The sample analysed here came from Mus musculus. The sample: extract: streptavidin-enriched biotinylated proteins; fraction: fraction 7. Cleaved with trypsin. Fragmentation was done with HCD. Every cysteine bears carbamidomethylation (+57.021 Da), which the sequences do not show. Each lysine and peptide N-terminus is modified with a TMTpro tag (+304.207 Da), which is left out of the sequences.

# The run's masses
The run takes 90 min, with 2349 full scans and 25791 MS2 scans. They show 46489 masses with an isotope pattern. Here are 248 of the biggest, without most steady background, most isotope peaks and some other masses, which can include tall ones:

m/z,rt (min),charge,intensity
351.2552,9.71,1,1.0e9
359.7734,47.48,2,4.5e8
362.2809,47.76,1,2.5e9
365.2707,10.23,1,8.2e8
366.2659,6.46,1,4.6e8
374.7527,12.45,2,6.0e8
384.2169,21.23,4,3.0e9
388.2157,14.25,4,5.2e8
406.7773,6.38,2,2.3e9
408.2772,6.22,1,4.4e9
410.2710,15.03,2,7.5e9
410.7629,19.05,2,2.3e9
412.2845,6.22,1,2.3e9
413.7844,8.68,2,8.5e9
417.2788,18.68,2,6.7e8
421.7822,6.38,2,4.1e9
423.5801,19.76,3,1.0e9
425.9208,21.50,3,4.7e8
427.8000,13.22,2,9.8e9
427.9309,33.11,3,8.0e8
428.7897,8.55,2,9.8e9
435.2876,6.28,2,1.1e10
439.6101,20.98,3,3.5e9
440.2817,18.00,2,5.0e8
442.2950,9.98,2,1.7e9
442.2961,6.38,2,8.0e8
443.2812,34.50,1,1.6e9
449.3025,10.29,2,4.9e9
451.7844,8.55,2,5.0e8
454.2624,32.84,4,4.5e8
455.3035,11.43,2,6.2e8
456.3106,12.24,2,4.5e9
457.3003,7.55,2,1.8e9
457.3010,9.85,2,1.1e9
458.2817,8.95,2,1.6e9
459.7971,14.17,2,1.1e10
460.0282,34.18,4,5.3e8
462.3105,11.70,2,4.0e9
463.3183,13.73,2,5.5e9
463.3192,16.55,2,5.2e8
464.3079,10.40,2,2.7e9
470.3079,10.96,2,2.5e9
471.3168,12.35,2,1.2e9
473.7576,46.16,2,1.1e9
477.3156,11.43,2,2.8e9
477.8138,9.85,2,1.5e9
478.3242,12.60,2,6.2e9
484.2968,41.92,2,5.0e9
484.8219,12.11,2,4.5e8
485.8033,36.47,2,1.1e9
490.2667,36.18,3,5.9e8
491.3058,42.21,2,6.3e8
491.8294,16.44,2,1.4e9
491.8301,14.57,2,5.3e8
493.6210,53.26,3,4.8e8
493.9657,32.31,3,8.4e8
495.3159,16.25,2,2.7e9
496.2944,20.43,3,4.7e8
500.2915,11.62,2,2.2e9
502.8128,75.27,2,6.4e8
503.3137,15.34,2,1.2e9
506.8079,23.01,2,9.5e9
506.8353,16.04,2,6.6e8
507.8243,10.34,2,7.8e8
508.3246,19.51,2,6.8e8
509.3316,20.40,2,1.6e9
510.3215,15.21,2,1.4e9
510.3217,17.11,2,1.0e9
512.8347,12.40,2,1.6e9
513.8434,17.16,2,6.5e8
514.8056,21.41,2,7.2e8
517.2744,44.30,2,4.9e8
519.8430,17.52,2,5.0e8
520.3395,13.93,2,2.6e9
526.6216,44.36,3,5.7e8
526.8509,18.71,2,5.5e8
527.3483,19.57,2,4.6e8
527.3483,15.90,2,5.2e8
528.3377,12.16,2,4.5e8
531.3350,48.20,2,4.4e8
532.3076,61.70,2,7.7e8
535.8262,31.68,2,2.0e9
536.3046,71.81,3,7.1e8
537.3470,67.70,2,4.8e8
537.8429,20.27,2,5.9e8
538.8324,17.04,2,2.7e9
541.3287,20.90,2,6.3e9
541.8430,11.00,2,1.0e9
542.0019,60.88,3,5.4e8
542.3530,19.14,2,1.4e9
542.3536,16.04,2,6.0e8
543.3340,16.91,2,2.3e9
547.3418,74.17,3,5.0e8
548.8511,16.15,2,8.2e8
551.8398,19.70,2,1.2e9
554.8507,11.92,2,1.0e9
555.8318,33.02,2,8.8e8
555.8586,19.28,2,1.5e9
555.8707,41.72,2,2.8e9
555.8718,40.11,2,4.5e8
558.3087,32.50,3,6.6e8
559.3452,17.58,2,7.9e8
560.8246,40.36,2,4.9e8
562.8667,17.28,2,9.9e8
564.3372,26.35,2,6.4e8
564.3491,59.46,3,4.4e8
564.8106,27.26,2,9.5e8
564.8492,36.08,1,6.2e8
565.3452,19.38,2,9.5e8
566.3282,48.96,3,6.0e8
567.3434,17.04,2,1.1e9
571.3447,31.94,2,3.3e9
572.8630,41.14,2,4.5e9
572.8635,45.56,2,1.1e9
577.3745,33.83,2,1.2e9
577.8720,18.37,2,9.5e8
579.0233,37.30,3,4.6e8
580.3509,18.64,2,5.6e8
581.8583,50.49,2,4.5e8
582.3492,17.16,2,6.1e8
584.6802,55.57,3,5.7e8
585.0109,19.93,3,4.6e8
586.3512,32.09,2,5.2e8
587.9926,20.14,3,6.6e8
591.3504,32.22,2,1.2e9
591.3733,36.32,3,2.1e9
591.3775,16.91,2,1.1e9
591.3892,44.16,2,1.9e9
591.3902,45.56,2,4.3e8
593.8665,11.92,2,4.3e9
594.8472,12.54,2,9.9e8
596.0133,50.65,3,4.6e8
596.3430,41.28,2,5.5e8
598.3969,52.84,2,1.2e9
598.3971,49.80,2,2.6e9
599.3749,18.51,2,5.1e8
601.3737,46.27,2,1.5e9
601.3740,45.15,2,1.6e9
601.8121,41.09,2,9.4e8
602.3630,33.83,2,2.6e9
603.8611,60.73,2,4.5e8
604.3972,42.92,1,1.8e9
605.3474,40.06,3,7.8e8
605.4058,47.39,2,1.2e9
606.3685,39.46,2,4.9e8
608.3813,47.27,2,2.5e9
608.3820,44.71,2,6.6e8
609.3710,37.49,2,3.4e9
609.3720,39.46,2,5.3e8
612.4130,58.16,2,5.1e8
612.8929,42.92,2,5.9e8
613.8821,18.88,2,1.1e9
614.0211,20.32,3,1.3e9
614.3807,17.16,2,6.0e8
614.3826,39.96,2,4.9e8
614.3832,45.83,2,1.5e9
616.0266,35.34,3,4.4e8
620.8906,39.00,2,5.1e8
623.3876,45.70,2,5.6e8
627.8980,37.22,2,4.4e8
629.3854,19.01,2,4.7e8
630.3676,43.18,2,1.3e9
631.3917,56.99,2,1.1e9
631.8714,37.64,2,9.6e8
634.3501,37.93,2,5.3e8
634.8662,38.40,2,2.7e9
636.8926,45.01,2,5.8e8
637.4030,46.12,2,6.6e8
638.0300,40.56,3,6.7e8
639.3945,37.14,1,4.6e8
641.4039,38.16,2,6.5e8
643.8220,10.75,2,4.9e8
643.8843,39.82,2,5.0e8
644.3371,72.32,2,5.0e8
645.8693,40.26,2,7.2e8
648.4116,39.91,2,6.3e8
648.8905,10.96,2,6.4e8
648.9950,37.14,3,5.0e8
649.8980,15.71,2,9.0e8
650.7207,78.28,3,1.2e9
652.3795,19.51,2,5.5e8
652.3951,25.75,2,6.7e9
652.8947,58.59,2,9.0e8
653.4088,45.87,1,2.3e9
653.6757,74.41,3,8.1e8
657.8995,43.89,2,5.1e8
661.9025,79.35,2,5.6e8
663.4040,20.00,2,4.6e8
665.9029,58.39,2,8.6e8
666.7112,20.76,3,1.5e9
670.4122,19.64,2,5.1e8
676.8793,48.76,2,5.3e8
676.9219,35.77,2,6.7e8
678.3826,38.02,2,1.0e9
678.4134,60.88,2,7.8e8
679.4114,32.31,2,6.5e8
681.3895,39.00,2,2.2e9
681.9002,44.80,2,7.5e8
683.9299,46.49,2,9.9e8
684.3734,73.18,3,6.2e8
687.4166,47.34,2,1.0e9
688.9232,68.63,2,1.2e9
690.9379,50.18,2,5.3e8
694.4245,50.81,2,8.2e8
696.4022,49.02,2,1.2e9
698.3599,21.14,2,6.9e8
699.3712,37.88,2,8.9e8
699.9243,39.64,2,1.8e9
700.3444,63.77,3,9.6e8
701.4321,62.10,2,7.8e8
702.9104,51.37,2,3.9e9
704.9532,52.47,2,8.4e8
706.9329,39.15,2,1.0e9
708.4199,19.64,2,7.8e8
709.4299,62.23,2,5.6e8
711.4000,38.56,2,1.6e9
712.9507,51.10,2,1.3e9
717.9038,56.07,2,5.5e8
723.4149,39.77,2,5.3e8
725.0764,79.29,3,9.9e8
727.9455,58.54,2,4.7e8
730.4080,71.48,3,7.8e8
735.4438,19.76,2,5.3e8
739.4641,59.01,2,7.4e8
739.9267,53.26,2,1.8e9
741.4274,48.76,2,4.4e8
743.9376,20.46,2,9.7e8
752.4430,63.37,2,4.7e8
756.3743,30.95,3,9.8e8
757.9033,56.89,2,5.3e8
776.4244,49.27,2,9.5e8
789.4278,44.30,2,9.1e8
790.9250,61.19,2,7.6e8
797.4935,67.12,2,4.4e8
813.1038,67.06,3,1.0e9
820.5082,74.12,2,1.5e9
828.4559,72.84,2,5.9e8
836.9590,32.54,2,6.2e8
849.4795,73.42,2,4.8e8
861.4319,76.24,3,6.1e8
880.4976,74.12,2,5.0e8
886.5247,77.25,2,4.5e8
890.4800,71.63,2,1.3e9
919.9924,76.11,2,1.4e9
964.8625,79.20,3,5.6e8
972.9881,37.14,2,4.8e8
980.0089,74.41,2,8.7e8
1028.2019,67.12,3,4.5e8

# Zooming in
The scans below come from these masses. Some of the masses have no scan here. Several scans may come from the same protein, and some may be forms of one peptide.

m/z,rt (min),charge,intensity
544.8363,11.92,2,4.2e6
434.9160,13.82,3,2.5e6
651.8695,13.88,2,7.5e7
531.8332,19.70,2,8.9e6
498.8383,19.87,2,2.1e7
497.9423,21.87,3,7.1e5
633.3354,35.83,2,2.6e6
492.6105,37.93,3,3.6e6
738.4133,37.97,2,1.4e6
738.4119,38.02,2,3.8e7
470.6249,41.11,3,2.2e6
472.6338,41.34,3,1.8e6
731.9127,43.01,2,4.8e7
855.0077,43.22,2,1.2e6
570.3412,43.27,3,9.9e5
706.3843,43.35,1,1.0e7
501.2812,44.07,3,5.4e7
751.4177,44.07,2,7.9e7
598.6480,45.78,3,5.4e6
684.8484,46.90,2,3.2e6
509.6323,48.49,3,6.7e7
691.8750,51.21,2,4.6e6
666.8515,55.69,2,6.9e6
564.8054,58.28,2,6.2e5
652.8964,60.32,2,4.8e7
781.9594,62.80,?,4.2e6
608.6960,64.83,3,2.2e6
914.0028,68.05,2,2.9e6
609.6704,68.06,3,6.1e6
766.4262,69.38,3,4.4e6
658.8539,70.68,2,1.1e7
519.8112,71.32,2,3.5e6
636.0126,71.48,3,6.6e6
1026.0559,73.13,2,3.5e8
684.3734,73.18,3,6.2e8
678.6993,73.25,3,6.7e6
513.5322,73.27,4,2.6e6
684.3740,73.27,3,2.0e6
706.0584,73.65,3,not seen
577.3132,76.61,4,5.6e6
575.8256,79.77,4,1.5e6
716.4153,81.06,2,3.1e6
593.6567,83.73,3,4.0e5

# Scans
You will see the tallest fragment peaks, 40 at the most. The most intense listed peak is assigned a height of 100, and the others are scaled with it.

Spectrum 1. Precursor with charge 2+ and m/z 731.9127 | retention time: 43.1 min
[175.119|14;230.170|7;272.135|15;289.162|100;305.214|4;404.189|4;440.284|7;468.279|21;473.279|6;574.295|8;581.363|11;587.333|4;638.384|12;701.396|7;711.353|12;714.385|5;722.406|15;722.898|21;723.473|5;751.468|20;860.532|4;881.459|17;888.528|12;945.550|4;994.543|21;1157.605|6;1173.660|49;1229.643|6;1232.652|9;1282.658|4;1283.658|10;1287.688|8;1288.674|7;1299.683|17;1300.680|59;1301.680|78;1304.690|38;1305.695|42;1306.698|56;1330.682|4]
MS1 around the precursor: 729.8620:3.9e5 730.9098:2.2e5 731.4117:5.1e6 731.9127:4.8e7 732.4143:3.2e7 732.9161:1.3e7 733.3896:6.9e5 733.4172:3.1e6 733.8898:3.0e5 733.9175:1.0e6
Match: unidentified

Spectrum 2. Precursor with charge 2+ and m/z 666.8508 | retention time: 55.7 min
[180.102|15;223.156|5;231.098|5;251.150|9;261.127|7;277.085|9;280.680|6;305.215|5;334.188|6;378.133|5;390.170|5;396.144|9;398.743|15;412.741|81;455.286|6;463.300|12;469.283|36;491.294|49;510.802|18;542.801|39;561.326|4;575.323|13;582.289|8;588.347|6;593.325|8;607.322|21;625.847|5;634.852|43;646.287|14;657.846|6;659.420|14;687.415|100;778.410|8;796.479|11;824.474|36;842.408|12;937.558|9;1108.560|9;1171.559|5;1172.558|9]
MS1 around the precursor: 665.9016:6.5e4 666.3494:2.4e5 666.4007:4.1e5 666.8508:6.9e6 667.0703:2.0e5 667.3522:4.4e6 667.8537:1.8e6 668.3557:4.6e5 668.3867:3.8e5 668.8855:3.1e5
Match: WPVHLM[Oxidation]ET (99%)
Source protein: Glycogen phosphorylase, muscle form (Pygm, Q9WUB3)
Interpreted peaks: 223.156 [internal HL-CO], 231.098 [y2-H2O], 251.150 [internal HL], 261.127 [internal LM[Oxidation]], 277.085 [internal M[Oxidation]E], 305.215 [intact tag], 334.188 [internal PVH], 378.133 [y3-H2O], 390.170 [internal LM[Oxidation]E], 396.144 [y3], 412.741 [b4²⁺], 463.300 [a1], 469.283 [b5²⁺], 491.294 [b1], 542.801 [b6²⁺], 582.289 [y5-CH4SO], 588.347 [b2], 607.322 [b7²⁺], 634.852 [precursor-CH4SO²⁺], 646.287 [y5], 657.846 [precursor-H2O²⁺], 659.420 [a3], 687.415 [b3], 778.410 [y7-CH4SO], 796.479 [a4], 824.474 [b4], 842.408 [y7], 937.558 [b5]

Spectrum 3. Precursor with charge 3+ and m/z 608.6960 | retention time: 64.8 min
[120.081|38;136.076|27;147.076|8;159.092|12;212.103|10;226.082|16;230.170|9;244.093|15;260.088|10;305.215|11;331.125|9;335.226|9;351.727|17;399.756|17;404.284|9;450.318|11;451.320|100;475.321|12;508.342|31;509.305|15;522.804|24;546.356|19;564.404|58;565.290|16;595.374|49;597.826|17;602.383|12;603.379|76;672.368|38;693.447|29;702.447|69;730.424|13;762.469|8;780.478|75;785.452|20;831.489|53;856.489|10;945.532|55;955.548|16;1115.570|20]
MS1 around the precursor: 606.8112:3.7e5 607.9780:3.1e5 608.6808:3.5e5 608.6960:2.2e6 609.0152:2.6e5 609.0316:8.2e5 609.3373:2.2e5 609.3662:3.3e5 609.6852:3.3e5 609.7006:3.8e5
Match: GLAGVENVSELK (99%)
Source protein: Glycogen phosphorylase, muscle form (Pygm, Q9WUB3)
Interpreted peaks: 226.082 [internal EN-H2O], 244.093 [internal EN], 305.215 [intact tag], 451.320 [y1], 475.321 [b2], 546.356 [b3], 564.404 [y2], 603.379 [b4], 693.447 [y3], 702.447 [b5], 762.469 [y4-H2O], 780.478 [y4], 831.489 [b6], 945.532 [b7]

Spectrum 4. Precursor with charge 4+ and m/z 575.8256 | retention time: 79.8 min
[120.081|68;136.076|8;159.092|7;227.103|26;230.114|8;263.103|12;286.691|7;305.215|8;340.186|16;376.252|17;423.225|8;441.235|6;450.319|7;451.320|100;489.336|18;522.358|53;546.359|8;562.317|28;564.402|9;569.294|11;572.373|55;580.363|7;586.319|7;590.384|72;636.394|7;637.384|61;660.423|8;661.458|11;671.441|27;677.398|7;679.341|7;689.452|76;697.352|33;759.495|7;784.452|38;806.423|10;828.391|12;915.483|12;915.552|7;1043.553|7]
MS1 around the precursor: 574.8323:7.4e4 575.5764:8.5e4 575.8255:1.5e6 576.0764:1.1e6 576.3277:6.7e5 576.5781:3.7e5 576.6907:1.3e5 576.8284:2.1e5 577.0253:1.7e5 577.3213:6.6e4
Match: ALTVPELTQQMFDAK (99%)
Source protein: Tubulin beta-4A chain (Tubb4a, Q9D6F9) (or a close relative)
Interpreted peaks: 120.081 [imm F], 227.103 [internal PE], 230.114 [internal TQ], 263.103 [internal FD], 305.215 [intact tag], 340.186 [internal PEL], 376.252 [b1], 441.235 [internal PELT], 451.320 [y1], 489.336 [b2], 522.358 [y2], 569.294 [internal PELTQ], 572.373 [b3-H2O], 590.384 [b3], 637.384 [y3], 661.458 [a4], 671.441 [b4-H2O], 689.452 [b4], 697.352 [internal PELTQQ], 784.452 [y4], 806.423 [y11²⁺], 915.552 [b6], 1043.553 [y6]

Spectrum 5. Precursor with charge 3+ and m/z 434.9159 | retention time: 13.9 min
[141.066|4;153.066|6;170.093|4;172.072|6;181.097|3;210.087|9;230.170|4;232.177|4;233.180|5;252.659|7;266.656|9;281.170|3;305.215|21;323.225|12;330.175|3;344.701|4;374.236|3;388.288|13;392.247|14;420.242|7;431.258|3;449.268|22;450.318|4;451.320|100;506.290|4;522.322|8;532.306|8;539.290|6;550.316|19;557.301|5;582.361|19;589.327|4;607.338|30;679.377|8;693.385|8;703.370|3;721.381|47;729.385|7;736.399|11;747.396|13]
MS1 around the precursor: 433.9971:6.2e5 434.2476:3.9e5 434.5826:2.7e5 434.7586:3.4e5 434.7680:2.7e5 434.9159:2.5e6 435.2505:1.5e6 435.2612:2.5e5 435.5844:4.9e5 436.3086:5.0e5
Match: SGTGNMK (99%)
Source protein: Glycogen phosphorylase, muscle form (Pygm, Q9WUB3) (or a close relative)
Interpreted peaks: 172.072 [internal GN], 305.215 [intact tag], 392.247 [b1], 431.258 [b2-H2O], 449.268 [b2], 451.320 [y1], 522.322 [a3], 532.306 [b3-H2O], 550.316 [b3], 582.361 [y2], 589.327 [b4-H2O], 607.338 [b4], 679.377 [y3-NH3], 693.385 [a5], 703.370 [b5-H2O], 721.381 [b5], 736.399 [y4-NH3]

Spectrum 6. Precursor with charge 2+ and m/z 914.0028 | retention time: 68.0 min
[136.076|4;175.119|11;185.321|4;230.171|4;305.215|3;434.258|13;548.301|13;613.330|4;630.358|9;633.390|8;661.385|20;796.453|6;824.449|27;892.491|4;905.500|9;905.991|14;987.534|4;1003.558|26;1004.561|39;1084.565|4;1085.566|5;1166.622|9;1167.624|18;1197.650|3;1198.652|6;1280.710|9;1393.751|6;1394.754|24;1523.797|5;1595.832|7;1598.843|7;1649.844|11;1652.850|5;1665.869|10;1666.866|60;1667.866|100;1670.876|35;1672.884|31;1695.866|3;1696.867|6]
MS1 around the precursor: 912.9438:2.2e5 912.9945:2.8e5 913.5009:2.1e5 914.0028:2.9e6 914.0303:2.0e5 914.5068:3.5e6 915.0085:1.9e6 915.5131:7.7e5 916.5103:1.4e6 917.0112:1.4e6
Match: ENLYPYLGPSTLR (99%)
Source protein: Vacuolar protein sorting-associated protein 45 (Vps45, P97390)
Interpreted peaks: 136.076 [imm Y], 175.119 [y1], 305.215 [intact tag], 434.258 [b1], 548.301 [b2], 613.330 [y6-NH3], 630.358 [y6], 633.390 [a3], 661.385 [b3], 796.453 [a4], 824.449 [b4], 1003.558 [y9], 1084.565 [b6], 1085.566 [b6 M+1], 1166.622 [y10], 1197.650 [b7], 1393.751 [y12]

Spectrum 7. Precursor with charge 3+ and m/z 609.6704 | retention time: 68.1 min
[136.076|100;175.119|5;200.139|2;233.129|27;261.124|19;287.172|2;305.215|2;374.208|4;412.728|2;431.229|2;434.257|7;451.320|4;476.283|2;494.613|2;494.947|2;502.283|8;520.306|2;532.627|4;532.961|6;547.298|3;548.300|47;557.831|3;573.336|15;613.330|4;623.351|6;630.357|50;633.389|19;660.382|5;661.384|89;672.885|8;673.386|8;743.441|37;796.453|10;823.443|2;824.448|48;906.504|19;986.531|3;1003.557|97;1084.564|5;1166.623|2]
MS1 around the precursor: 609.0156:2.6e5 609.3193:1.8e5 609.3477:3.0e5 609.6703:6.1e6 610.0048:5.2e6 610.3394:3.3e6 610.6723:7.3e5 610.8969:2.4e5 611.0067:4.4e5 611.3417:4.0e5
Same neutral mass as scan 6, in a different charge state and at about the same time. The peaks in common include scan 6's b2, b3, b4, b6, y1, y6, y9 and y10.
Match: ENLYPYLGPSTLR (99%)
Source protein: Vacuolar protein sorting-associated protein 45 (Vps45, P97390)
Interpreted peaks: 136.076 [imm Y], 175.119 [y1], 233.129 [internal YP-CO], 261.124 [internal YP], 287.172 [y5²⁺], 305.215 [intact tag], 374.208 [internal LYP], 431.229 [internal PYLG], 434.257 [b1], 476.283 [y4], 502.283 [y9²⁺], 520.306 [a2], 548.300 [b2], 573.336 [y5], 613.330 [y6-NH3], 630.357 [y6], 633.389 [a3], 661.384 [b3], 743.441 [y7], 796.453 [a4], 824.448 [b4], 906.504 [y8], 986.531 [y9-NH3], 1003.557 [y9], 1084.564 [b6], 1166.623 [y10]

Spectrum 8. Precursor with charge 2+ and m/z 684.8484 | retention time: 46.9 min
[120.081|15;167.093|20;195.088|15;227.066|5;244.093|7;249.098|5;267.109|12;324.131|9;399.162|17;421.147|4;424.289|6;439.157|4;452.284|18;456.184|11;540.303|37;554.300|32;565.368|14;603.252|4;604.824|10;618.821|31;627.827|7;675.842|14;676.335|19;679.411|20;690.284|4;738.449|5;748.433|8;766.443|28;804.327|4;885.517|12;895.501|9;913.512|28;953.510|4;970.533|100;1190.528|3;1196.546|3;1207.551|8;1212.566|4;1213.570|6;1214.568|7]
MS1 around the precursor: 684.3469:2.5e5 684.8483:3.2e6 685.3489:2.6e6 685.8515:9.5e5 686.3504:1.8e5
Match: FINSFGHEN (99%)
Source protein: Neurocan core protein (Ncan, P55066)
Interpreted peaks: 120.081 [imm F], 167.093 [internal GH-CO], 195.088 [internal GH], 244.093 [y2-H2O], 249.098 [internal HE-H2O], 267.109 [internal HE], 324.131 [internal GHE], 399.162 [y3], 424.289 [a1], 439.157 [y4-NH3], 452.284 [b1], 456.184 [y4], 554.300 [b7²⁺], 565.368 [b2], 603.252 [y5], 618.821 [b8²⁺], 675.842 [precursor-H2O²⁺], 676.335 [precursor-NH3²⁺], 679.411 [b3], 690.284 [y6], 738.449 [a4], 748.433 [b4-H2O], 766.443 [b4], 804.327 [y7], 885.517 [a5], 895.501 [b5-H2O], 913.512 [b5], 953.510 [b6-NH3], 970.533 [b6]

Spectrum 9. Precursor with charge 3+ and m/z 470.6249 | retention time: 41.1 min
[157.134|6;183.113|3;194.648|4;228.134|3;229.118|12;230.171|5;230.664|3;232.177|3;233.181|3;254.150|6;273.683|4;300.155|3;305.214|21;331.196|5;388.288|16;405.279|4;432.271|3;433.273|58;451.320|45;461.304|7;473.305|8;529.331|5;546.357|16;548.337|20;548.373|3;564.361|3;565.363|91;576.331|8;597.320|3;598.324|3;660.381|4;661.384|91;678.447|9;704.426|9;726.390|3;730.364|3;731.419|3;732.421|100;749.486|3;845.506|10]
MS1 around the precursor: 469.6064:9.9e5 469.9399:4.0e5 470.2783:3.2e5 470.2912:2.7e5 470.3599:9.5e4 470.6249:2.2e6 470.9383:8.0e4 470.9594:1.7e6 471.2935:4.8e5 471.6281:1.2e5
Match: QLDALNK (65%); or QLDAINK (35%)
I/L variants: identical fragment masses.
Source protein: Aldo-keto reductase family 1 member A1 (Akr1a1, Q9JII6) (or a close relative)
Interpreted peaks for the first candidate: 228.134 [internal LN], 229.118 [internal LD], 300.155 [internal LDA], 305.214 [intact tag], 405.279 [a1], 433.273 [b1], 451.320 [y1], 529.331 [b2-NH3], 546.357 [b2], 548.337 [y2-NH3], 565.363 [y2], 661.384 [b3], 678.447 [y3], 704.426 [a4], 732.421 [b4], 749.486 [y4], 845.506 [b5]

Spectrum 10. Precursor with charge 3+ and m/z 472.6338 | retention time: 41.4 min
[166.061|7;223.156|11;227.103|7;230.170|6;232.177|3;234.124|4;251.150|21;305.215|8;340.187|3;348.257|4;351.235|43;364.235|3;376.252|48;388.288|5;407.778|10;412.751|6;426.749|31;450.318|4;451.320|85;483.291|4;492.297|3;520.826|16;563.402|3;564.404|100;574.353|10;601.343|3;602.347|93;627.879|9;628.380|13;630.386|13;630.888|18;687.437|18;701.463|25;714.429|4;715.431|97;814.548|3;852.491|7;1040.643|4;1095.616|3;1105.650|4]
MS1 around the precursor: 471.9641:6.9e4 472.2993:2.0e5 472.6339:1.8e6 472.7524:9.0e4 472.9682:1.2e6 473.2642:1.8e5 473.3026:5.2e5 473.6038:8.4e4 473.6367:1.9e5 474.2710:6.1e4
Match: APEIHLK (99%)
Source protein: Intraflagellar transport protein 172 homolog (Ift172, Q6VH22)
Interpreted peaks: 223.156 [internal IH-CO], 227.103 [internal PE], 251.150 [internal IH], 305.215 [intact tag], 340.187 [internal PEI], 348.257 [a1], 351.235 [y3²⁺], 364.235 [internal IHL], 376.252 [b1], 407.778 [y4²⁺], 426.749 [b5²⁺], 451.320 [y1], 483.291 [b6²⁺], 520.826 [y6²⁺], 564.404 [y2], 574.353 [a3], 602.347 [b3], 687.437 [a4], 701.463 [y3], 715.431 [b4], 814.548 [y4], 852.491 [b5], 1040.643 [y6]

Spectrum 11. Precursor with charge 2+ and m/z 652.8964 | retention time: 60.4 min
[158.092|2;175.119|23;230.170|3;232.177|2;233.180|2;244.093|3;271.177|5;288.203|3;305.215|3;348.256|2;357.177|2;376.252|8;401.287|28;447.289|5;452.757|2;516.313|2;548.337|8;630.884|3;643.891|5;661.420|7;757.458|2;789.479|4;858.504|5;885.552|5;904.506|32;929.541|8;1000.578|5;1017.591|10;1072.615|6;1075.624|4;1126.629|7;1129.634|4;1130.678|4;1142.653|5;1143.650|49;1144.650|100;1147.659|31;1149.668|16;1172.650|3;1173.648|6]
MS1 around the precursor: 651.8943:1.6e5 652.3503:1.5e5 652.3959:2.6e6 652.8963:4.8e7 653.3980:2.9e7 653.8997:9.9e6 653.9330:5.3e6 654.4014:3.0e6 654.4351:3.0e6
Match: AATLQDIIR (99%)
Source protein: Glycogen phosphorylase, muscle form (Pygm, Q9WUB3) (or a close relative)
Interpreted peaks: 158.092 [y1-NH3], 175.119 [y1], 271.177 [y2-NH3], 288.203 [y2], 305.215 [intact tag], 348.256 [a1], 357.177 [internal LQD], 376.252 [b1], 401.287 [y3], 447.289 [b2], 516.313 [y4], 548.337 [b3], 643.891 [precursor-H2O²⁺], 661.420 [b4], 757.458 [y6], 789.479 [b5], 858.504 [y7], 904.506 [b6], 929.541 [y8], 1017.591 [b7], 1130.678 [b8]

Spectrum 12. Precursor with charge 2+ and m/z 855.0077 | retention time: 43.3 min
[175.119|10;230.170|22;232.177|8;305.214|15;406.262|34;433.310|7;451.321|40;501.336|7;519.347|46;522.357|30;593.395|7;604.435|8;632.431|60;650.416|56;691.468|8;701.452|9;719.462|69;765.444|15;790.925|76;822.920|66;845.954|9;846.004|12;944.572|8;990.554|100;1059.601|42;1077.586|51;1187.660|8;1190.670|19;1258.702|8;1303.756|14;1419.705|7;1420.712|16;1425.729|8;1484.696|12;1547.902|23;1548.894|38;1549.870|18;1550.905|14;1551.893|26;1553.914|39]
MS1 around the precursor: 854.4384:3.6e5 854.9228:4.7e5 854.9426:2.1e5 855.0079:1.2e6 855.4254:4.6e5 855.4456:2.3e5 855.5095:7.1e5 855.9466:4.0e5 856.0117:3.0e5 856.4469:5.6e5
Match: TLLSPQDGAAK (99%)
Source protein: Intraflagellar transport protein 172 homolog (Ift172, Q6VH22)
Interpreted peaks: 305.214 [intact tag], 406.262 [b1], 433.310 [y1-H2O], 451.321 [y1], 501.336 [b2-H2O], 519.347 [b2], 522.357 [y2], 593.395 [y3], 604.435 [a3], 632.431 [b3], 650.416 [y4], 691.468 [a4], 701.452 [b4-H2O], 719.462 [b4], 765.444 [y5], 846.004 [precursor-H2O²⁺], 944.572 [b6], 990.554 [y7], 1059.601 [b7], 1077.586 [y8], 1187.660 [b9], 1190.670 [y9], 1258.702 [b10], 1303.756 [y10]

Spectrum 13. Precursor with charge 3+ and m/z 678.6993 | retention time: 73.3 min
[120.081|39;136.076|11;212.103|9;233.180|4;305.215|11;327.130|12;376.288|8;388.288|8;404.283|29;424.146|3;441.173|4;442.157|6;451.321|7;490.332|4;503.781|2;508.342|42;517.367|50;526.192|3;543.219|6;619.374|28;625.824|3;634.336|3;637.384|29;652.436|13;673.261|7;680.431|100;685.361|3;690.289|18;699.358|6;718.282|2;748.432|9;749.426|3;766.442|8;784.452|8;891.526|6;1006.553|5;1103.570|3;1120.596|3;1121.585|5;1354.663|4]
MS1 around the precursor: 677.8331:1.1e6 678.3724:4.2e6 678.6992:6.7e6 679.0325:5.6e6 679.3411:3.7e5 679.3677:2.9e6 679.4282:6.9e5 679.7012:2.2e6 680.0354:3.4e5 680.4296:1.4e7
Match: VLYPNDN[Ammonia-loss]FFEGK (70%)
Source protein: Glycogen phosphorylase, muscle form (Pygm, Q9WUB3) (or a close relative), if the peptide is right
Interpreted peaks: 120.081 [imm F], 136.076 [imm Y], 212.103 [internal PN], 305.215 [intact tag], 327.130 [internal PND], 376.288 [a1], 404.283 [b1], 424.146 [internal PNDN[Ammonia-loss]], 451.321 [y1], 490.332 [y2-H2O], 508.342 [y2], 517.367 [b2], 619.374 [y3-H2O], 637.384 [y3], 652.436 [a3], 680.431 [b3], 718.282 [internal PNDN[Ammonia-loss]FF], 766.442 [y4-H2O], 784.452 [y4], 891.526 [b5], 1006.553 [b6], 1103.570 [b7], 1354.663 [y9]

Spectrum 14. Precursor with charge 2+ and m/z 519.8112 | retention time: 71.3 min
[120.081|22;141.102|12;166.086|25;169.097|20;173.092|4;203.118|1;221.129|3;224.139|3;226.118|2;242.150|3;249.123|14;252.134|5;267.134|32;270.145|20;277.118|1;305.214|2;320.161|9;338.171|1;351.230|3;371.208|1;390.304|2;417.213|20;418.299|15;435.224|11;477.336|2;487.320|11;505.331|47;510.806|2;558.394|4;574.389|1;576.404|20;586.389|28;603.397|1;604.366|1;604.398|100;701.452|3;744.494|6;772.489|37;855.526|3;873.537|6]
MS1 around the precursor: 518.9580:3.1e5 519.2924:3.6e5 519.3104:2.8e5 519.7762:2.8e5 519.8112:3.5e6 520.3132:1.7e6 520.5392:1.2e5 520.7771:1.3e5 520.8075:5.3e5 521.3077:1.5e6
Match: LSVPATF (99%)
Source protein: Ubiquitin carboxyl-terminal hydrolase 9X (Usp9x, P70398)
Interpreted peaks: 120.081 [imm F], 141.102 [internal PA-CO], 166.086 [y1], 169.097 [internal PA], 173.092 [internal AT], 249.123 [y2-H2O], 252.134 [internal PAT-H2O], 267.134 [y2], 270.145 [internal PAT], 305.214 [intact tag], 320.161 [y3-H2O], 338.171 [y3], 390.304 [a1], 417.213 [y4-H2O], 418.299 [b1], 435.224 [y4], 477.336 [a2], 487.320 [b2-H2O], 505.331 [b2], 510.806 [precursor-H2O²⁺], 576.404 [a3], 586.389 [b3-H2O], 604.398 [b3], 701.452 [b4], 744.494 [a5], 772.489 [b5], 855.526 [b6-H2O], 873.537 [b6]

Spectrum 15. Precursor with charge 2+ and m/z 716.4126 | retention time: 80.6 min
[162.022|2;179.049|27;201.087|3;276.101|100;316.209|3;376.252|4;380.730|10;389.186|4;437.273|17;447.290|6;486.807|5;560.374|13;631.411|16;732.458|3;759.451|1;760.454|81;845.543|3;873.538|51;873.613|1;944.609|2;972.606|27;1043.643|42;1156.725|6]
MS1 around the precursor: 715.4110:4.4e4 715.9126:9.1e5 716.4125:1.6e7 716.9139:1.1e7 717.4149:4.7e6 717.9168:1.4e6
Match: AALAELVALPC (99%)
Source protein: Neurocan core protein (Ncan, P55066)
Interpreted peaks: 179.049 [y1], 201.087 [internal AE], 276.101 [y2], 376.252 [b1], 389.186 [y3], 447.290 [b2], 560.374 [b3], 631.411 [b4], 732.458 [a5], 760.454 [b5], 845.543 [a6], 873.538 [b6], 944.609 [a7], 972.606 [b7], 1043.643 [b8], 1156.725 [b9]

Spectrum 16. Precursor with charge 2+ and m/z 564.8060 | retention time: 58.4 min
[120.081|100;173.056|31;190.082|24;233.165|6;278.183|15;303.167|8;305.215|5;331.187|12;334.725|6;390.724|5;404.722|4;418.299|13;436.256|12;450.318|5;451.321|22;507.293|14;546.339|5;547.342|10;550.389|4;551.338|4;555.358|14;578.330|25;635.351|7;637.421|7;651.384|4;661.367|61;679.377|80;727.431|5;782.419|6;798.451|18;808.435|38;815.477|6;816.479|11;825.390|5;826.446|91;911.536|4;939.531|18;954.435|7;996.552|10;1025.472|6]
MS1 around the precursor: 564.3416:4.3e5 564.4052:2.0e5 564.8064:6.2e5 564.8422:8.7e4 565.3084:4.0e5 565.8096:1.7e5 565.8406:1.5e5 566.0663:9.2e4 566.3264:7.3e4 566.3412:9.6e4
Match: MAATFIGN (85%); or MAATFLGN (10%)
I/L variants: identical fragment masses.
Source protein: Tubulin beta-4A chain (Tubb4a, Q9D6F9) (or a close relative)
Interpreted peaks for the first candidate: 120.081 [imm F], 173.056 [y2-NH3], 190.082 [y2], 303.167 [y3], 305.215 [intact tag], 436.256 [b1], 507.293 [b2], 578.330 [b3], 651.384 [a4], 661.367 [b4-H2O], 679.377 [b4], 798.451 [a5], 808.435 [b5-H2O], 826.446 [b5], 911.536 [a6], 939.531 [b6], 996.552 [b7]

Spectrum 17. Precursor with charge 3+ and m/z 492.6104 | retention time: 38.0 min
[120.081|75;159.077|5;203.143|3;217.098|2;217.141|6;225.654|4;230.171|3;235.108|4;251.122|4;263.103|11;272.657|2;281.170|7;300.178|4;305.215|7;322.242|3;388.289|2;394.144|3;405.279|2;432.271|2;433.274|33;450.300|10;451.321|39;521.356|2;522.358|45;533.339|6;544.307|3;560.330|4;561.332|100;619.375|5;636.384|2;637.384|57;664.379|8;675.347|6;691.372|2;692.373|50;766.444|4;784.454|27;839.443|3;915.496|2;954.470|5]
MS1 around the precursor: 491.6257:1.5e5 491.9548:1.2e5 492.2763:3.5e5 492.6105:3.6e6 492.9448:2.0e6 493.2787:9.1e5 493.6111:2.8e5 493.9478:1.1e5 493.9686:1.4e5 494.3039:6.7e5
Against scan 4, the neutral mass is about 824.46 Da lighter. Recurring here: that scan's y1, y2, y3 and y4.
Match: QQMFDAK (99%)
Source protein: Tubulin beta-4A chain (Tubb4a, Q9D6F9) (or a close relative)
Interpreted peaks: 120.081 [imm F], 235.108 [internal FD-CO], 263.103 [internal FD], 305.215 [intact tag], 394.144 [internal MFD], 405.279 [a1], 433.274 [b1], 451.321 [y1], 522.358 [y2], 533.339 [a2], 544.307 [b2-NH3], 561.332 [b2], 619.375 [y3-H2O], 637.384 [y3], 664.379 [a3], 675.347 [b3-NH3], 692.373 [b3], 766.444 [y4-H2O], 784.454 [y4], 839.443 [b4], 915.496 [y5], 954.470 [b5]

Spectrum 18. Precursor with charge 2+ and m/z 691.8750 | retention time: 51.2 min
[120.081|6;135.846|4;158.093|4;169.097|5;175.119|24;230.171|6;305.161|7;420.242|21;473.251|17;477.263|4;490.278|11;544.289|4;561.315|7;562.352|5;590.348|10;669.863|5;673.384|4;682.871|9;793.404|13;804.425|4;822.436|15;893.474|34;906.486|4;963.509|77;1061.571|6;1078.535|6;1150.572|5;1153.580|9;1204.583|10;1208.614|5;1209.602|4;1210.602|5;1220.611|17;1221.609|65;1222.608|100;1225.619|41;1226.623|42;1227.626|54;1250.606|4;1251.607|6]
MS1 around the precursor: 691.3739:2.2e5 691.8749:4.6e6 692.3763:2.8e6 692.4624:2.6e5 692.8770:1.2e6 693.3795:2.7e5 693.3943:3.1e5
Match: DGITMAPAFR (99%)
Source protein: Fibronectin type III and SPRY domain-containing protein 1 (Fsd1, Q7TPM6)
Interpreted peaks: 120.081 [imm F], 158.093 [y1-NH3], 169.097 [internal AP], 175.119 [y1], 305.161 [y2-NH3], 420.242 [b1], 473.251 [y4-NH3], 477.263 [b2], 490.278 [y4], 544.289 [y5-NH3], 561.315 [y5], 562.352 [a3], 590.348 [b3], 673.384 [b4-H2O], 682.871 [precursor-H2O²⁺], 793.404 [y7], 804.425 [b5-H2O], 822.436 [b5], 893.474 [b6], 906.486 [y8], 963.509 [y9], 1061.571 [b8]

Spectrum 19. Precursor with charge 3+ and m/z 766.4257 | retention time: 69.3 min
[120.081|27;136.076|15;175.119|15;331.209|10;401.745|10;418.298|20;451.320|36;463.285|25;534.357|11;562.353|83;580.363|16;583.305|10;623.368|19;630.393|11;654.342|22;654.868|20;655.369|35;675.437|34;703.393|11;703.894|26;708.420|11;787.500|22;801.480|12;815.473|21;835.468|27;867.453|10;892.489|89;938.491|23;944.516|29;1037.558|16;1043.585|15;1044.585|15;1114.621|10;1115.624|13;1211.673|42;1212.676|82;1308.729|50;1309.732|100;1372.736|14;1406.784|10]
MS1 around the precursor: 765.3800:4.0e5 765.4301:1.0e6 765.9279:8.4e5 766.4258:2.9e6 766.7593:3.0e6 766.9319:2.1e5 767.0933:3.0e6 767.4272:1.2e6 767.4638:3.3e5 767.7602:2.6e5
Match: GTVLCGPPPAVENASLVGVR (99%)
Source protein: Neurocan core protein (Ncan, P55066)
Interpreted peaks: 175.119 [y1], 331.209 [y3], 463.285 [b2], 534.357 [a3], 562.353 [b3], 630.393 [y6], 654.868 [y13²⁺], 675.437 [b4], 703.393 [y14²⁺], 815.473 [y8], 835.468 [b5], 892.489 [b6], 944.516 [y9], 1043.585 [y10], 1044.585 [y10 M+1], 1114.621 [y11], 1115.624 [y11 M+1], 1211.673 [y12], 1308.729 [y13]

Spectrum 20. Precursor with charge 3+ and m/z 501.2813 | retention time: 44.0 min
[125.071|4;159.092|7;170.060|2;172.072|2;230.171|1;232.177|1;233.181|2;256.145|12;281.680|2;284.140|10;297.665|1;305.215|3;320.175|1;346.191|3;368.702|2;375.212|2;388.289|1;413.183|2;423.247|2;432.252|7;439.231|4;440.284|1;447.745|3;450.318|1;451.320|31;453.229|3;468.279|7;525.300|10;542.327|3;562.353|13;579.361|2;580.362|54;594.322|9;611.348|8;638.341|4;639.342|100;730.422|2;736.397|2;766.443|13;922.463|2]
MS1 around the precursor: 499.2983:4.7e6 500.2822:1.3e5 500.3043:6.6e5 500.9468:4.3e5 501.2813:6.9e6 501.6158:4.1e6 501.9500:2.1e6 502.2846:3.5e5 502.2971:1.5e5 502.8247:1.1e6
Match: YGNPWEK (99%)
Source protein: Glycogen phosphorylase, muscle form (Pygm, Q9WUB3) (or a close relative)
Interpreted peaks: 159.092 [imm W], 172.072 [internal GN], 256.145 [internal PW-CO], 281.680 [y2-H2O²⁺], 284.140 [internal PW], 305.215 [intact tag], 375.212 [y3-NH3²⁺], 413.183 [internal PWE], 423.247 [y4-H2O²⁺], 432.252 [y4²⁺], 440.284 [a1], 451.320 [y1], 468.279 [b1], 525.300 [b2], 562.353 [y2-H2O], 580.362 [y2], 611.348 [a3], 639.342 [b3], 736.397 [b4], 766.443 [y3]

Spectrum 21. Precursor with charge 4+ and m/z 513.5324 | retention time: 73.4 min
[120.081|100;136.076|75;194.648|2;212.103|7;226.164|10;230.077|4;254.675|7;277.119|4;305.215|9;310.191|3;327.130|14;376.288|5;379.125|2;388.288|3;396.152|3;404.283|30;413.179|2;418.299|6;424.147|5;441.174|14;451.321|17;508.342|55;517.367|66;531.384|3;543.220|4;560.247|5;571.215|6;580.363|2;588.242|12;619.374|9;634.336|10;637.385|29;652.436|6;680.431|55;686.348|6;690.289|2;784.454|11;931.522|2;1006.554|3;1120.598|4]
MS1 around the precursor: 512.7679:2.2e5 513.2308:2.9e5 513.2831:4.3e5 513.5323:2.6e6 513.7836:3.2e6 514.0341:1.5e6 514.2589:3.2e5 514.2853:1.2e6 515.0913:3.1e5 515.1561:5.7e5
Match: VLYPNDNFFEGK (99%)
Source protein: Glycogen phosphorylase, muscle form (Pygm, Q9WUB3) (or a close relative)
Interpreted peaks: 120.081 [imm F], 136.076 [imm Y], 212.103 [internal PN], 226.164 [y1²⁺], 230.077 [internal ND], 254.675 [y2²⁺], 277.119 [internal FE], 305.215 [intact tag], 310.191 [y3-H2O²⁺], 327.130 [internal PND], 376.288 [a1], 404.283 [b1], 441.174 [internal PNDN], 451.321 [y1], 508.342 [y2], 517.367 [b2], 588.242 [internal PNDNF], 619.374 [y3-H2O], 637.385 [y3], 652.436 [a3], 680.431 [b3], 686.348 [y9²⁺], 784.454 [y4], 931.522 [y5], 1006.554 [b6], 1120.598 [b7]

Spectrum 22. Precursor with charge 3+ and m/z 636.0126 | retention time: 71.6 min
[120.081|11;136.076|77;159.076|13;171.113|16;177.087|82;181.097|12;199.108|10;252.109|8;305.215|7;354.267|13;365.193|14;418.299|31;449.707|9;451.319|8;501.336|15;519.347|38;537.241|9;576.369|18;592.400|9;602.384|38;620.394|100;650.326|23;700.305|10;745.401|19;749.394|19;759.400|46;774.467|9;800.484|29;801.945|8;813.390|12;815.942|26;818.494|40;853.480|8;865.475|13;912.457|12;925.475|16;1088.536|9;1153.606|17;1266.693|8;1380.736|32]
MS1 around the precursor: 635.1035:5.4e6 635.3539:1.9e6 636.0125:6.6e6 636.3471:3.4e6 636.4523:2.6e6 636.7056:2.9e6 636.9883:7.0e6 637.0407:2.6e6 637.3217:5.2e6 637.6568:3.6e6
Match: LTTPTYGDLNHLVSA (99%)
Source protein: Tubulin beta-4A chain (Tubb4a, Q9D6F9) (or a close relative)
Interpreted peaks: 136.076 [imm Y], 159.076 [y2-H2O], 171.113 [internal TP-CO], 177.087 [y2], 181.097 [internal TP-H2O], 199.108 [internal TP], 252.109 [internal NH], 305.215 [intact tag], 365.193 [internal LNH], 418.299 [b1], 501.336 [b2-H2O], 519.347 [b2], 592.400 [a3], 602.384 [b3-H2O], 620.394 [b3], 759.400 [b11²⁺], 800.484 [b5-H2O], 815.942 [b12²⁺], 818.494 [b5], 865.475 [b13²⁺], 925.475 [y9], 1088.536 [y10], 1153.606 [b8], 1266.693 [b9], 1380.736 [b10]

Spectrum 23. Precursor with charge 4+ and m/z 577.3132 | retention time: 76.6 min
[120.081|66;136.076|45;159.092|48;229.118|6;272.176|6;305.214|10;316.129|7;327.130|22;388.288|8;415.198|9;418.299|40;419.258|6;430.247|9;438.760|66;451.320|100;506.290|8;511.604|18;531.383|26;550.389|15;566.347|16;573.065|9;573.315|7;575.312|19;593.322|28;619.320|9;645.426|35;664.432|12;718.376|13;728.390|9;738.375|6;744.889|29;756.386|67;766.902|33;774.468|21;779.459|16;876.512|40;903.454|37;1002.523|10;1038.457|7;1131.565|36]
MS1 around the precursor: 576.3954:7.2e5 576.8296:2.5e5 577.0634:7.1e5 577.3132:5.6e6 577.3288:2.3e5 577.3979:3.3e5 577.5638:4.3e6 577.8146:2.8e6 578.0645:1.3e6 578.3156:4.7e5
Match: NSSYFVEWIPN[Deamidated]NVK (95%)
Source protein: Tubulin beta-4A chain (Tubb4a, Q9D6F9) (or a close relative)
Interpreted peaks: 120.081 [imm F], 136.076 [imm Y], 159.092 [imm W], 229.118 [internal VE], 305.214 [intact tag], 316.129 [internal EW], 327.130 [internal PN[Deamidated]N], 415.198 [internal VEW], 419.258 [b1], 430.247 [y5-NH3²⁺], 438.760 [y5²⁺], 451.320 [y1], 506.290 [b2], 550.389 [y2], 575.312 [b3-H2O], 593.322 [b3], 664.432 [y3], 728.390 [a4], 738.375 [b4-H2O], 756.386 [b4], 779.459 [y4], 876.512 [y5], 903.454 [b5], 1002.523 [b6], 1131.565 [b7]

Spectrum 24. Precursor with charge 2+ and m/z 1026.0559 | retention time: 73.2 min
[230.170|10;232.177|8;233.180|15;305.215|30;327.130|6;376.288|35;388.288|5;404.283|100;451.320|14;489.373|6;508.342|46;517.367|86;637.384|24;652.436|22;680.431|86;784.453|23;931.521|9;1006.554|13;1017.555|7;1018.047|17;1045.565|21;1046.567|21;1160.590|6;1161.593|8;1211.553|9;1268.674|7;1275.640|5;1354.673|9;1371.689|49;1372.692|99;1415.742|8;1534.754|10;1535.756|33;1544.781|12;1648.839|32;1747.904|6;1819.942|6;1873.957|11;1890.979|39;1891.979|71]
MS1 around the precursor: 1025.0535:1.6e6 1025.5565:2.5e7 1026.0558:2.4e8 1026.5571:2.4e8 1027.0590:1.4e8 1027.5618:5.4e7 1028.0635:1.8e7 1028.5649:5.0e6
Same neutral mass as scan 21, at another charge and at about the same time. Shared peaks include that scan's b2, b3, b6, y1, y2, y3, y4 and y5.
Match: VLYPNDNFFEGK (99%)
Source protein: Glycogen phosphorylase, muscle form (Pygm, Q9WUB3) (or a close relative)
Interpreted peaks: 305.215 [intact tag], 327.130 [internal PND], 376.288 [a1], 404.283 [b1], 451.320 [y1], 489.373 [a2], 508.342 [y2], 517.367 [b2], 637.384 [y3], 652.436 [a3], 680.431 [b3], 784.453 [y4], 931.521 [y5], 1006.554 [b6], 1017.555 [precursor-NH3²⁺], 1045.565 [y6], 1046.567 [y6 M+1], 1160.590 [y7], 1161.593 [y7 M+1], 1371.689 [y9], 1534.754 [y10]

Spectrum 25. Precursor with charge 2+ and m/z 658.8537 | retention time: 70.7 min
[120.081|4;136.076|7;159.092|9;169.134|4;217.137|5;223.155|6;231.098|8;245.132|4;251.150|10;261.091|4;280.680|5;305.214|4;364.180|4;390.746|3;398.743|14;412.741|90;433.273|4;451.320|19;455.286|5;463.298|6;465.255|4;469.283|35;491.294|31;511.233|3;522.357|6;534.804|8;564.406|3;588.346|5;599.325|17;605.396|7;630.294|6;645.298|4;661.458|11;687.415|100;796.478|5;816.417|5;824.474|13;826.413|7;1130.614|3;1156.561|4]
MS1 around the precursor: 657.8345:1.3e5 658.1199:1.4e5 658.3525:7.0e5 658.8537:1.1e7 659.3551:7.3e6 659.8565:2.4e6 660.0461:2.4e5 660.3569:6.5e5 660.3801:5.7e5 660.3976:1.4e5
Relative to scan 2, this peptide measures about 15.99 Da lighter. The peaks in common include that scan's b1, b2, b3, b4, b4²⁺ and b5²⁺. Moved by the same mass, divided by the ion's charge: scan 2's b6²⁺ to 534.804, b7²⁺ to 599.325, y5 to 630.294, y7 to 826.413.
Match: WPVHLMET (99%)
Source protein: Glycogen phosphorylase, muscle form (Pygm, Q9WUB3)
Interpreted peaks: 159.092 [imm W], 217.137 [internal LM-CO], 223.155 [internal HL-CO], 231.098 [y2-H2O], 245.132 [internal LM], 251.150 [internal HL], 261.091 [internal ME], 305.214 [intact tag], 412.741 [b4²⁺], 463.298 [a1], 469.283 [b5²⁺], 491.294 [b1], 511.233 [internal HLME], 534.804 [b6²⁺], 588.346 [b2], 599.325 [b7²⁺], 630.294 [y5], 687.415 [b3], 796.478 [a4], 824.474 [b4], 826.413 [y7]

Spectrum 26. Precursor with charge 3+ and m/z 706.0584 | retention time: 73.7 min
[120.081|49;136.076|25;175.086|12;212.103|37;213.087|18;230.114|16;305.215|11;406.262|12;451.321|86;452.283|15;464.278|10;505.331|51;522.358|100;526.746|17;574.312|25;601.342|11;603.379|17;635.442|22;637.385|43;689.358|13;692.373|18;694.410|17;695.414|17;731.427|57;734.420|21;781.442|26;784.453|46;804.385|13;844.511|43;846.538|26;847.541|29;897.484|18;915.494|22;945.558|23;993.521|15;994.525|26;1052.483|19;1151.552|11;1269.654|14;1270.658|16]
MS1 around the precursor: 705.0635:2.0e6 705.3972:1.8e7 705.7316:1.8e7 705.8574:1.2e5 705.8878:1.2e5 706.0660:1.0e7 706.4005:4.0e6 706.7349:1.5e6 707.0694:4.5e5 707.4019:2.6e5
Compared with scan 4, the neutral mass is about 184.12 Da lighter. The peaks in common include scan 4's y1, y2, y3 and y4. Shifted by that mass: that scan's b3 to 406.262 (b1 here), b4 to 505.331 (b2 here), b6 to 731.427 (b4 here).
Match: TVPELTQQMFDAK (99%)
Source protein: Tubulin beta-4A chain (Tubb4a, Q9D6F9) (or a close relative)
Interpreted peaks: 120.081 [imm F], 212.103 [internal TQ-H2O], 230.114 [internal TQ], 305.215 [intact tag], 406.262 [b1], 451.321 [y1], 505.331 [b2], 522.358 [y2], 637.385 [y3], 731.427 [b4], 784.453 [y4], 844.511 [b5], 897.484 [y5-H2O], 915.494 [y5], 945.558 [b6]

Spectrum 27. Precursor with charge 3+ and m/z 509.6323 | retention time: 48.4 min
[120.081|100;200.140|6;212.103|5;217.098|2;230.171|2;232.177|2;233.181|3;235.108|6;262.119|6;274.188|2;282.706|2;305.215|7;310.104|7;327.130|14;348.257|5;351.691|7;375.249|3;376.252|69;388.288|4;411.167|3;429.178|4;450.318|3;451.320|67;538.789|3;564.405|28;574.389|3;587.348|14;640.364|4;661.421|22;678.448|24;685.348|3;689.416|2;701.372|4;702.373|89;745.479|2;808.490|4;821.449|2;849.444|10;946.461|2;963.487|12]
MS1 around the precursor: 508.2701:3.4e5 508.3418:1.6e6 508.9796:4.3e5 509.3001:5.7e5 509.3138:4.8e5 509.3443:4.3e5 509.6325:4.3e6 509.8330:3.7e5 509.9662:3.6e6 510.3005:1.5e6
Match: APNDFNLK (99%)
Source protein: Glycogen phosphorylase, muscle form (Pygm, Q9WUB3)
Interpreted peaks: 120.081 [imm F], 212.103 [internal PN], 262.119 [internal FN], 282.706 [y2²⁺], 305.215 [intact tag], 327.130 [internal PND], 348.257 [a1], 376.252 [b1], 451.320 [y1], 564.405 [y2], 587.348 [b3], 661.421 [y3-NH3], 678.448 [y3], 685.348 [b4-NH3], 702.373 [b4], 808.490 [y4-NH3], 821.449 [a5], 849.444 [b5], 946.461 [b6-NH3], 963.487 [b6]

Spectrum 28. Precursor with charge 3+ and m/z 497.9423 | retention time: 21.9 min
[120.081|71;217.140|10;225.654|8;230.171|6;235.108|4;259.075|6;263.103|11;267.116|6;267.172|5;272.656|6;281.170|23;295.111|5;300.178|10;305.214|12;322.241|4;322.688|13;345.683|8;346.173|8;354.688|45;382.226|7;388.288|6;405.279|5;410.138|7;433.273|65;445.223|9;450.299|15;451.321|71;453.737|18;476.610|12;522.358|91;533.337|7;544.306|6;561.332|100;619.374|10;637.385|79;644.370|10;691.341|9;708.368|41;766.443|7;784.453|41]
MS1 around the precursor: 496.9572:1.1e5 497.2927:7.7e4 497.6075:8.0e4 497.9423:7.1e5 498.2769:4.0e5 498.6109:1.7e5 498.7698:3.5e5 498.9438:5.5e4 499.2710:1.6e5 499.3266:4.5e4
Relative to scan 17, the neutral mass is about 16.00 Da heavier. Recurring here: that scan's b1, b2, y1, y2, y3 and y4. Moved by the same mass: that scan's b3 to 708.368.
Match: QQM[Oxidation]FDAK (99%)
Source protein: Tubulin beta-4A chain (Tubb4a, Q9D6F9) (or a close relative)
Interpreted peaks: 120.081 [imm F], 235.108 [internal FD-CO], 263.103 [internal FD], 267.116 [internal M[Oxidation]F-CO], 295.111 [internal M[Oxidation]F], 305.214 [intact tag], 405.279 [a1], 410.138 [internal M[Oxidation]FD], 433.273 [b1], 451.321 [y1], 476.610 [precursor-CH4SO³⁺], 522.358 [y2], 533.337 [a2], 544.306 [b2-NH3], 561.332 [b2], 619.374 [y3-H2O], 637.385 [y3], 644.370 [b3-CH4SO], 691.341 [b3-NH3], 708.368 [b3], 766.443 [y4-H2O], 784.453 [y4]

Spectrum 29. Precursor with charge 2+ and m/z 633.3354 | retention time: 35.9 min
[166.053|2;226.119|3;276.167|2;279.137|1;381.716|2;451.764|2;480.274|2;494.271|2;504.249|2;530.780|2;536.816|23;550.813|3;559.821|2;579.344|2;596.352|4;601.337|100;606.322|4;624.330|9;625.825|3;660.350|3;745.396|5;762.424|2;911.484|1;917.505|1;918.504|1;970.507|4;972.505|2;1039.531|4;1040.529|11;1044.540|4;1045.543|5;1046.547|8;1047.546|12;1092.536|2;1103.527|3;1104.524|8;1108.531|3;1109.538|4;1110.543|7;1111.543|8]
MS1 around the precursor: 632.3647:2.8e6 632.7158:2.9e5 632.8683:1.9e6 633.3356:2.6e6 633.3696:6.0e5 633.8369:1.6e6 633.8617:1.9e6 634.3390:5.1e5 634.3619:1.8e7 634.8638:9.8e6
Match: WDRPQIM[Oxidation] (55%)
Source protein: Neurocan core protein (Ncan, P55066), if the peptide is right
Interpreted peaks: 166.053 [y1], 279.137 [y2], 494.271 [b5²⁺], 504.249 [y4], 550.813 [b6²⁺], 596.352 [y5-CH4SO], 601.337 [precursor-CH4SO²⁺], 606.322 [b2], 624.330 [precursor-H2O²⁺], 660.350 [y5], 745.396 [b3-NH3], 762.424 [b3], 970.507 [b5-NH3]

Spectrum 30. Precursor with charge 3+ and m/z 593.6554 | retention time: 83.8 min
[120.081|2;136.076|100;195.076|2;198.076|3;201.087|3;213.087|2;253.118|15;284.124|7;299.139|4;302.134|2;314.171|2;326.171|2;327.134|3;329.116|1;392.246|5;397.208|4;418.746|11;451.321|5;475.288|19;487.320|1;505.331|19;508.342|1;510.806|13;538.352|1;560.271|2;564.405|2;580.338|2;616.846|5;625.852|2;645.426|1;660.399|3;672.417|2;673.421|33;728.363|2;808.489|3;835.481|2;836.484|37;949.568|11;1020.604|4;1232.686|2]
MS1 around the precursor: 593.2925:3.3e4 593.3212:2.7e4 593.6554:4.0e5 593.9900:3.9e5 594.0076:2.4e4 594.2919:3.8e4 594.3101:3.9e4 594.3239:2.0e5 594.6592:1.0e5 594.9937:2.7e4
Match: SIPAYLAETLYYA (99%)
Source protein: Annexin A5 (Anxa5, P48036)
Interpreted peaks: 136.076 [imm Y], 201.087 [internal AE], 253.118 [y2], 284.124 [internal AET-H2O], 299.139 [internal YY-CO], 302.134 [internal AET], 314.171 [internal LAE], 327.134 [internal YY], 392.246 [b1], 487.320 [b2-H2O], 505.331 [b2], 645.426 [a4], 673.421 [b4], 808.489 [a5], 836.484 [b5], 949.568 [b6], 1020.604 [b7], 1232.686 [b9-H2O]

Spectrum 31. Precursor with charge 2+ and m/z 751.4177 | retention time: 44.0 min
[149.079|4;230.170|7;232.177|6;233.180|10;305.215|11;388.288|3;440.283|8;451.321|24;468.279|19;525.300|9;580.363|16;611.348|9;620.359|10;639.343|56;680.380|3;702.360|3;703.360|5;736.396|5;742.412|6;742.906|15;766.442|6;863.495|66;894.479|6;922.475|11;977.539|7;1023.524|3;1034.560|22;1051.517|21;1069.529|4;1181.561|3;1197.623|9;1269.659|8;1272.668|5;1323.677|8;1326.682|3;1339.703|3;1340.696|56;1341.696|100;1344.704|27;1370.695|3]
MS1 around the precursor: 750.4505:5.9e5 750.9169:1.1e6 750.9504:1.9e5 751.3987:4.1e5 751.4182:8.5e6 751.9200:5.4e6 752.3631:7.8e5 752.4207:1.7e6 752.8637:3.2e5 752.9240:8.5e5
Same neutral mass as scan 20, at another charge and at about the same time. Recurring here: that scan's b1, b2, b3, b4, y1, y2 and y3.
Match: YGNPWEK (99%)
Source protein: Glycogen phosphorylase, muscle form (Pygm, Q9WUB3) (or a close relative)
Interpreted peaks: 305.215 [intact tag], 440.283 [a1], 451.321 [y1], 468.279 [b1], 525.300 [b2], 580.363 [y2], 611.348 [a3], 639.343 [b3], 736.396 [b4], 742.412 [precursor-H2O²⁺], 742.906 [precursor-NH3²⁺], 766.442 [y3], 863.495 [y4], 894.479 [a5], 922.475 [b5], 977.539 [y5], 1023.524 [a6], 1034.560 [y6], 1051.517 [b6]

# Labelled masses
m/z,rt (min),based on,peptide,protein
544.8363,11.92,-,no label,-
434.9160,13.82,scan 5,SGTGNMK,Pygm (or a close relative)
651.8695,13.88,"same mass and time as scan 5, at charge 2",SGTGNMK,Pygm (or a close relative)
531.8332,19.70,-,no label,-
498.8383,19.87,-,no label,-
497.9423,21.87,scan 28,QQM[Oxidation]FDAK,Tubb4a (or a close relative)
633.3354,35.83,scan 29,WDRPQIM[Oxidation] (uncertain),"Ncan, if the peptide is right"
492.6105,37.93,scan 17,QQMFDAK,Tubb4a (or a close relative)
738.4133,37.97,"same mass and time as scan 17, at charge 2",QQMFDAK,Tubb4a (or a close relative)
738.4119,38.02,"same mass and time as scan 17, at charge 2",QQMFDAK,Tubb4a (or a close relative)
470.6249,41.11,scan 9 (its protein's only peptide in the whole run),QLDALNK (I or L uncertain),Akr1a1 (or a close relative) (rests on one peptide)
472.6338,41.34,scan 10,APEIHLK,Ift172
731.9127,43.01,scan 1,no label,-
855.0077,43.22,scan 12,TLLSPQDGAAK,Ift172
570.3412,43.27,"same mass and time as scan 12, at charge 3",TLLSPQDGAAK,Ift172
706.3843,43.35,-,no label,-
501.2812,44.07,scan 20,YGNPWEK,Pygm (or a close relative)
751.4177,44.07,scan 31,YGNPWEK,Pygm (or a close relative)
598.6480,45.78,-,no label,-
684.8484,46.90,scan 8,FINSFGHEN,Ncan
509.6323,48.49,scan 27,APNDFNLK,Pygm
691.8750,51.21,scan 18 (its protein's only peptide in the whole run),DGITMAPAFR,Fsd1 (rests on one peptide)
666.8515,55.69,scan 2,WPVHLM[Oxidation]ET,Pygm
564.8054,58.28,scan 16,MAATFIGN,Tubb4a (or a close relative)
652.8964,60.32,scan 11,AATLQDIIR,Pygm (or a close relative)
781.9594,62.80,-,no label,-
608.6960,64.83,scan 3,GLAGVENVSELK,Pygm
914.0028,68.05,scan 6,ENLYPYLGPSTLR,Vps45
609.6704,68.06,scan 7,ENLYPYLGPSTLR,Vps45
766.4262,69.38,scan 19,GTVLCGPPPAVENASLVGVR,Ncan
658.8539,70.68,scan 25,WPVHLMET,Pygm
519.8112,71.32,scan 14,LSVPATF,Usp9x
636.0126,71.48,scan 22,LTTPTYGDLNHLVSA,Tubb4a (or a close relative)
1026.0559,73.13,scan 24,VLYPNDNFFEGK,Pygm (or a close relative)
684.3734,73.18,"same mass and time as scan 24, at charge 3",VLYPNDNFFEGK,Pygm (or a close relative)
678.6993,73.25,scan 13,VLYPNDN[Ammonia-loss]FFEGK (uncertain),"Pygm (or a close relative), if the peptide is right"
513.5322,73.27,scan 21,VLYPNDNFFEGK,Pygm (or a close relative)
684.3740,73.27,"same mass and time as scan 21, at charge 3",VLYPNDNFFEGK,Pygm (or a close relative)
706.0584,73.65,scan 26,TVPELTQQMFDAK,Tubb4a (or a close relative)
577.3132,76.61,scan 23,NSSYFVEWIPN[Deamidated]NVK,Tubb4a (or a close relative)
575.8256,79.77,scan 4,ALTVPELTQQMFDAK,Tubb4a (or a close relative)
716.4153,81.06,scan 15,AALAELVALPC,Ncan
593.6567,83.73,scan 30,SIPAYLAETLYYA,Anxa5

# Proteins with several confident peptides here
- Scans 2, 3, 5, 11, 20, 21, 24, 25, 27 and 31: 7 peptides of Glycogen phosphorylase, muscle form (Pygm, Q9WUB3). These scans cover residues 18-29, 186-192, 249-256, 279-290, 302-310, 388-395 and 675-681 of its 842 residues. 4 of the peptides could also come from a close relative. Scan 13 may belong here too.
- Scans 4, 16, 17, 22, 23, 26 and 28: 6 peptides of Tubulin beta-4A chain (Tubb4a, Q9D6F9). These scans cover residues 217-231, 283-297, 337-350 and 363-370 of its 444 residues. Each could also come from a close relative.
- Scans 8, 15 and 19: 3 peptides of Neurocan core protein (Ncan, P55066). These scans cover residues 48-58, 1086-1094 and 1163-1182 of its 1268 residues. Scan 29 may belong here too.
- Scans 10 and 12: 2 peptides of Intraflagellar transport protein 172 homolog (Ift172, Q6VH22). These scans cover residues 8-18 and 1141-1147 of its 1749 residues.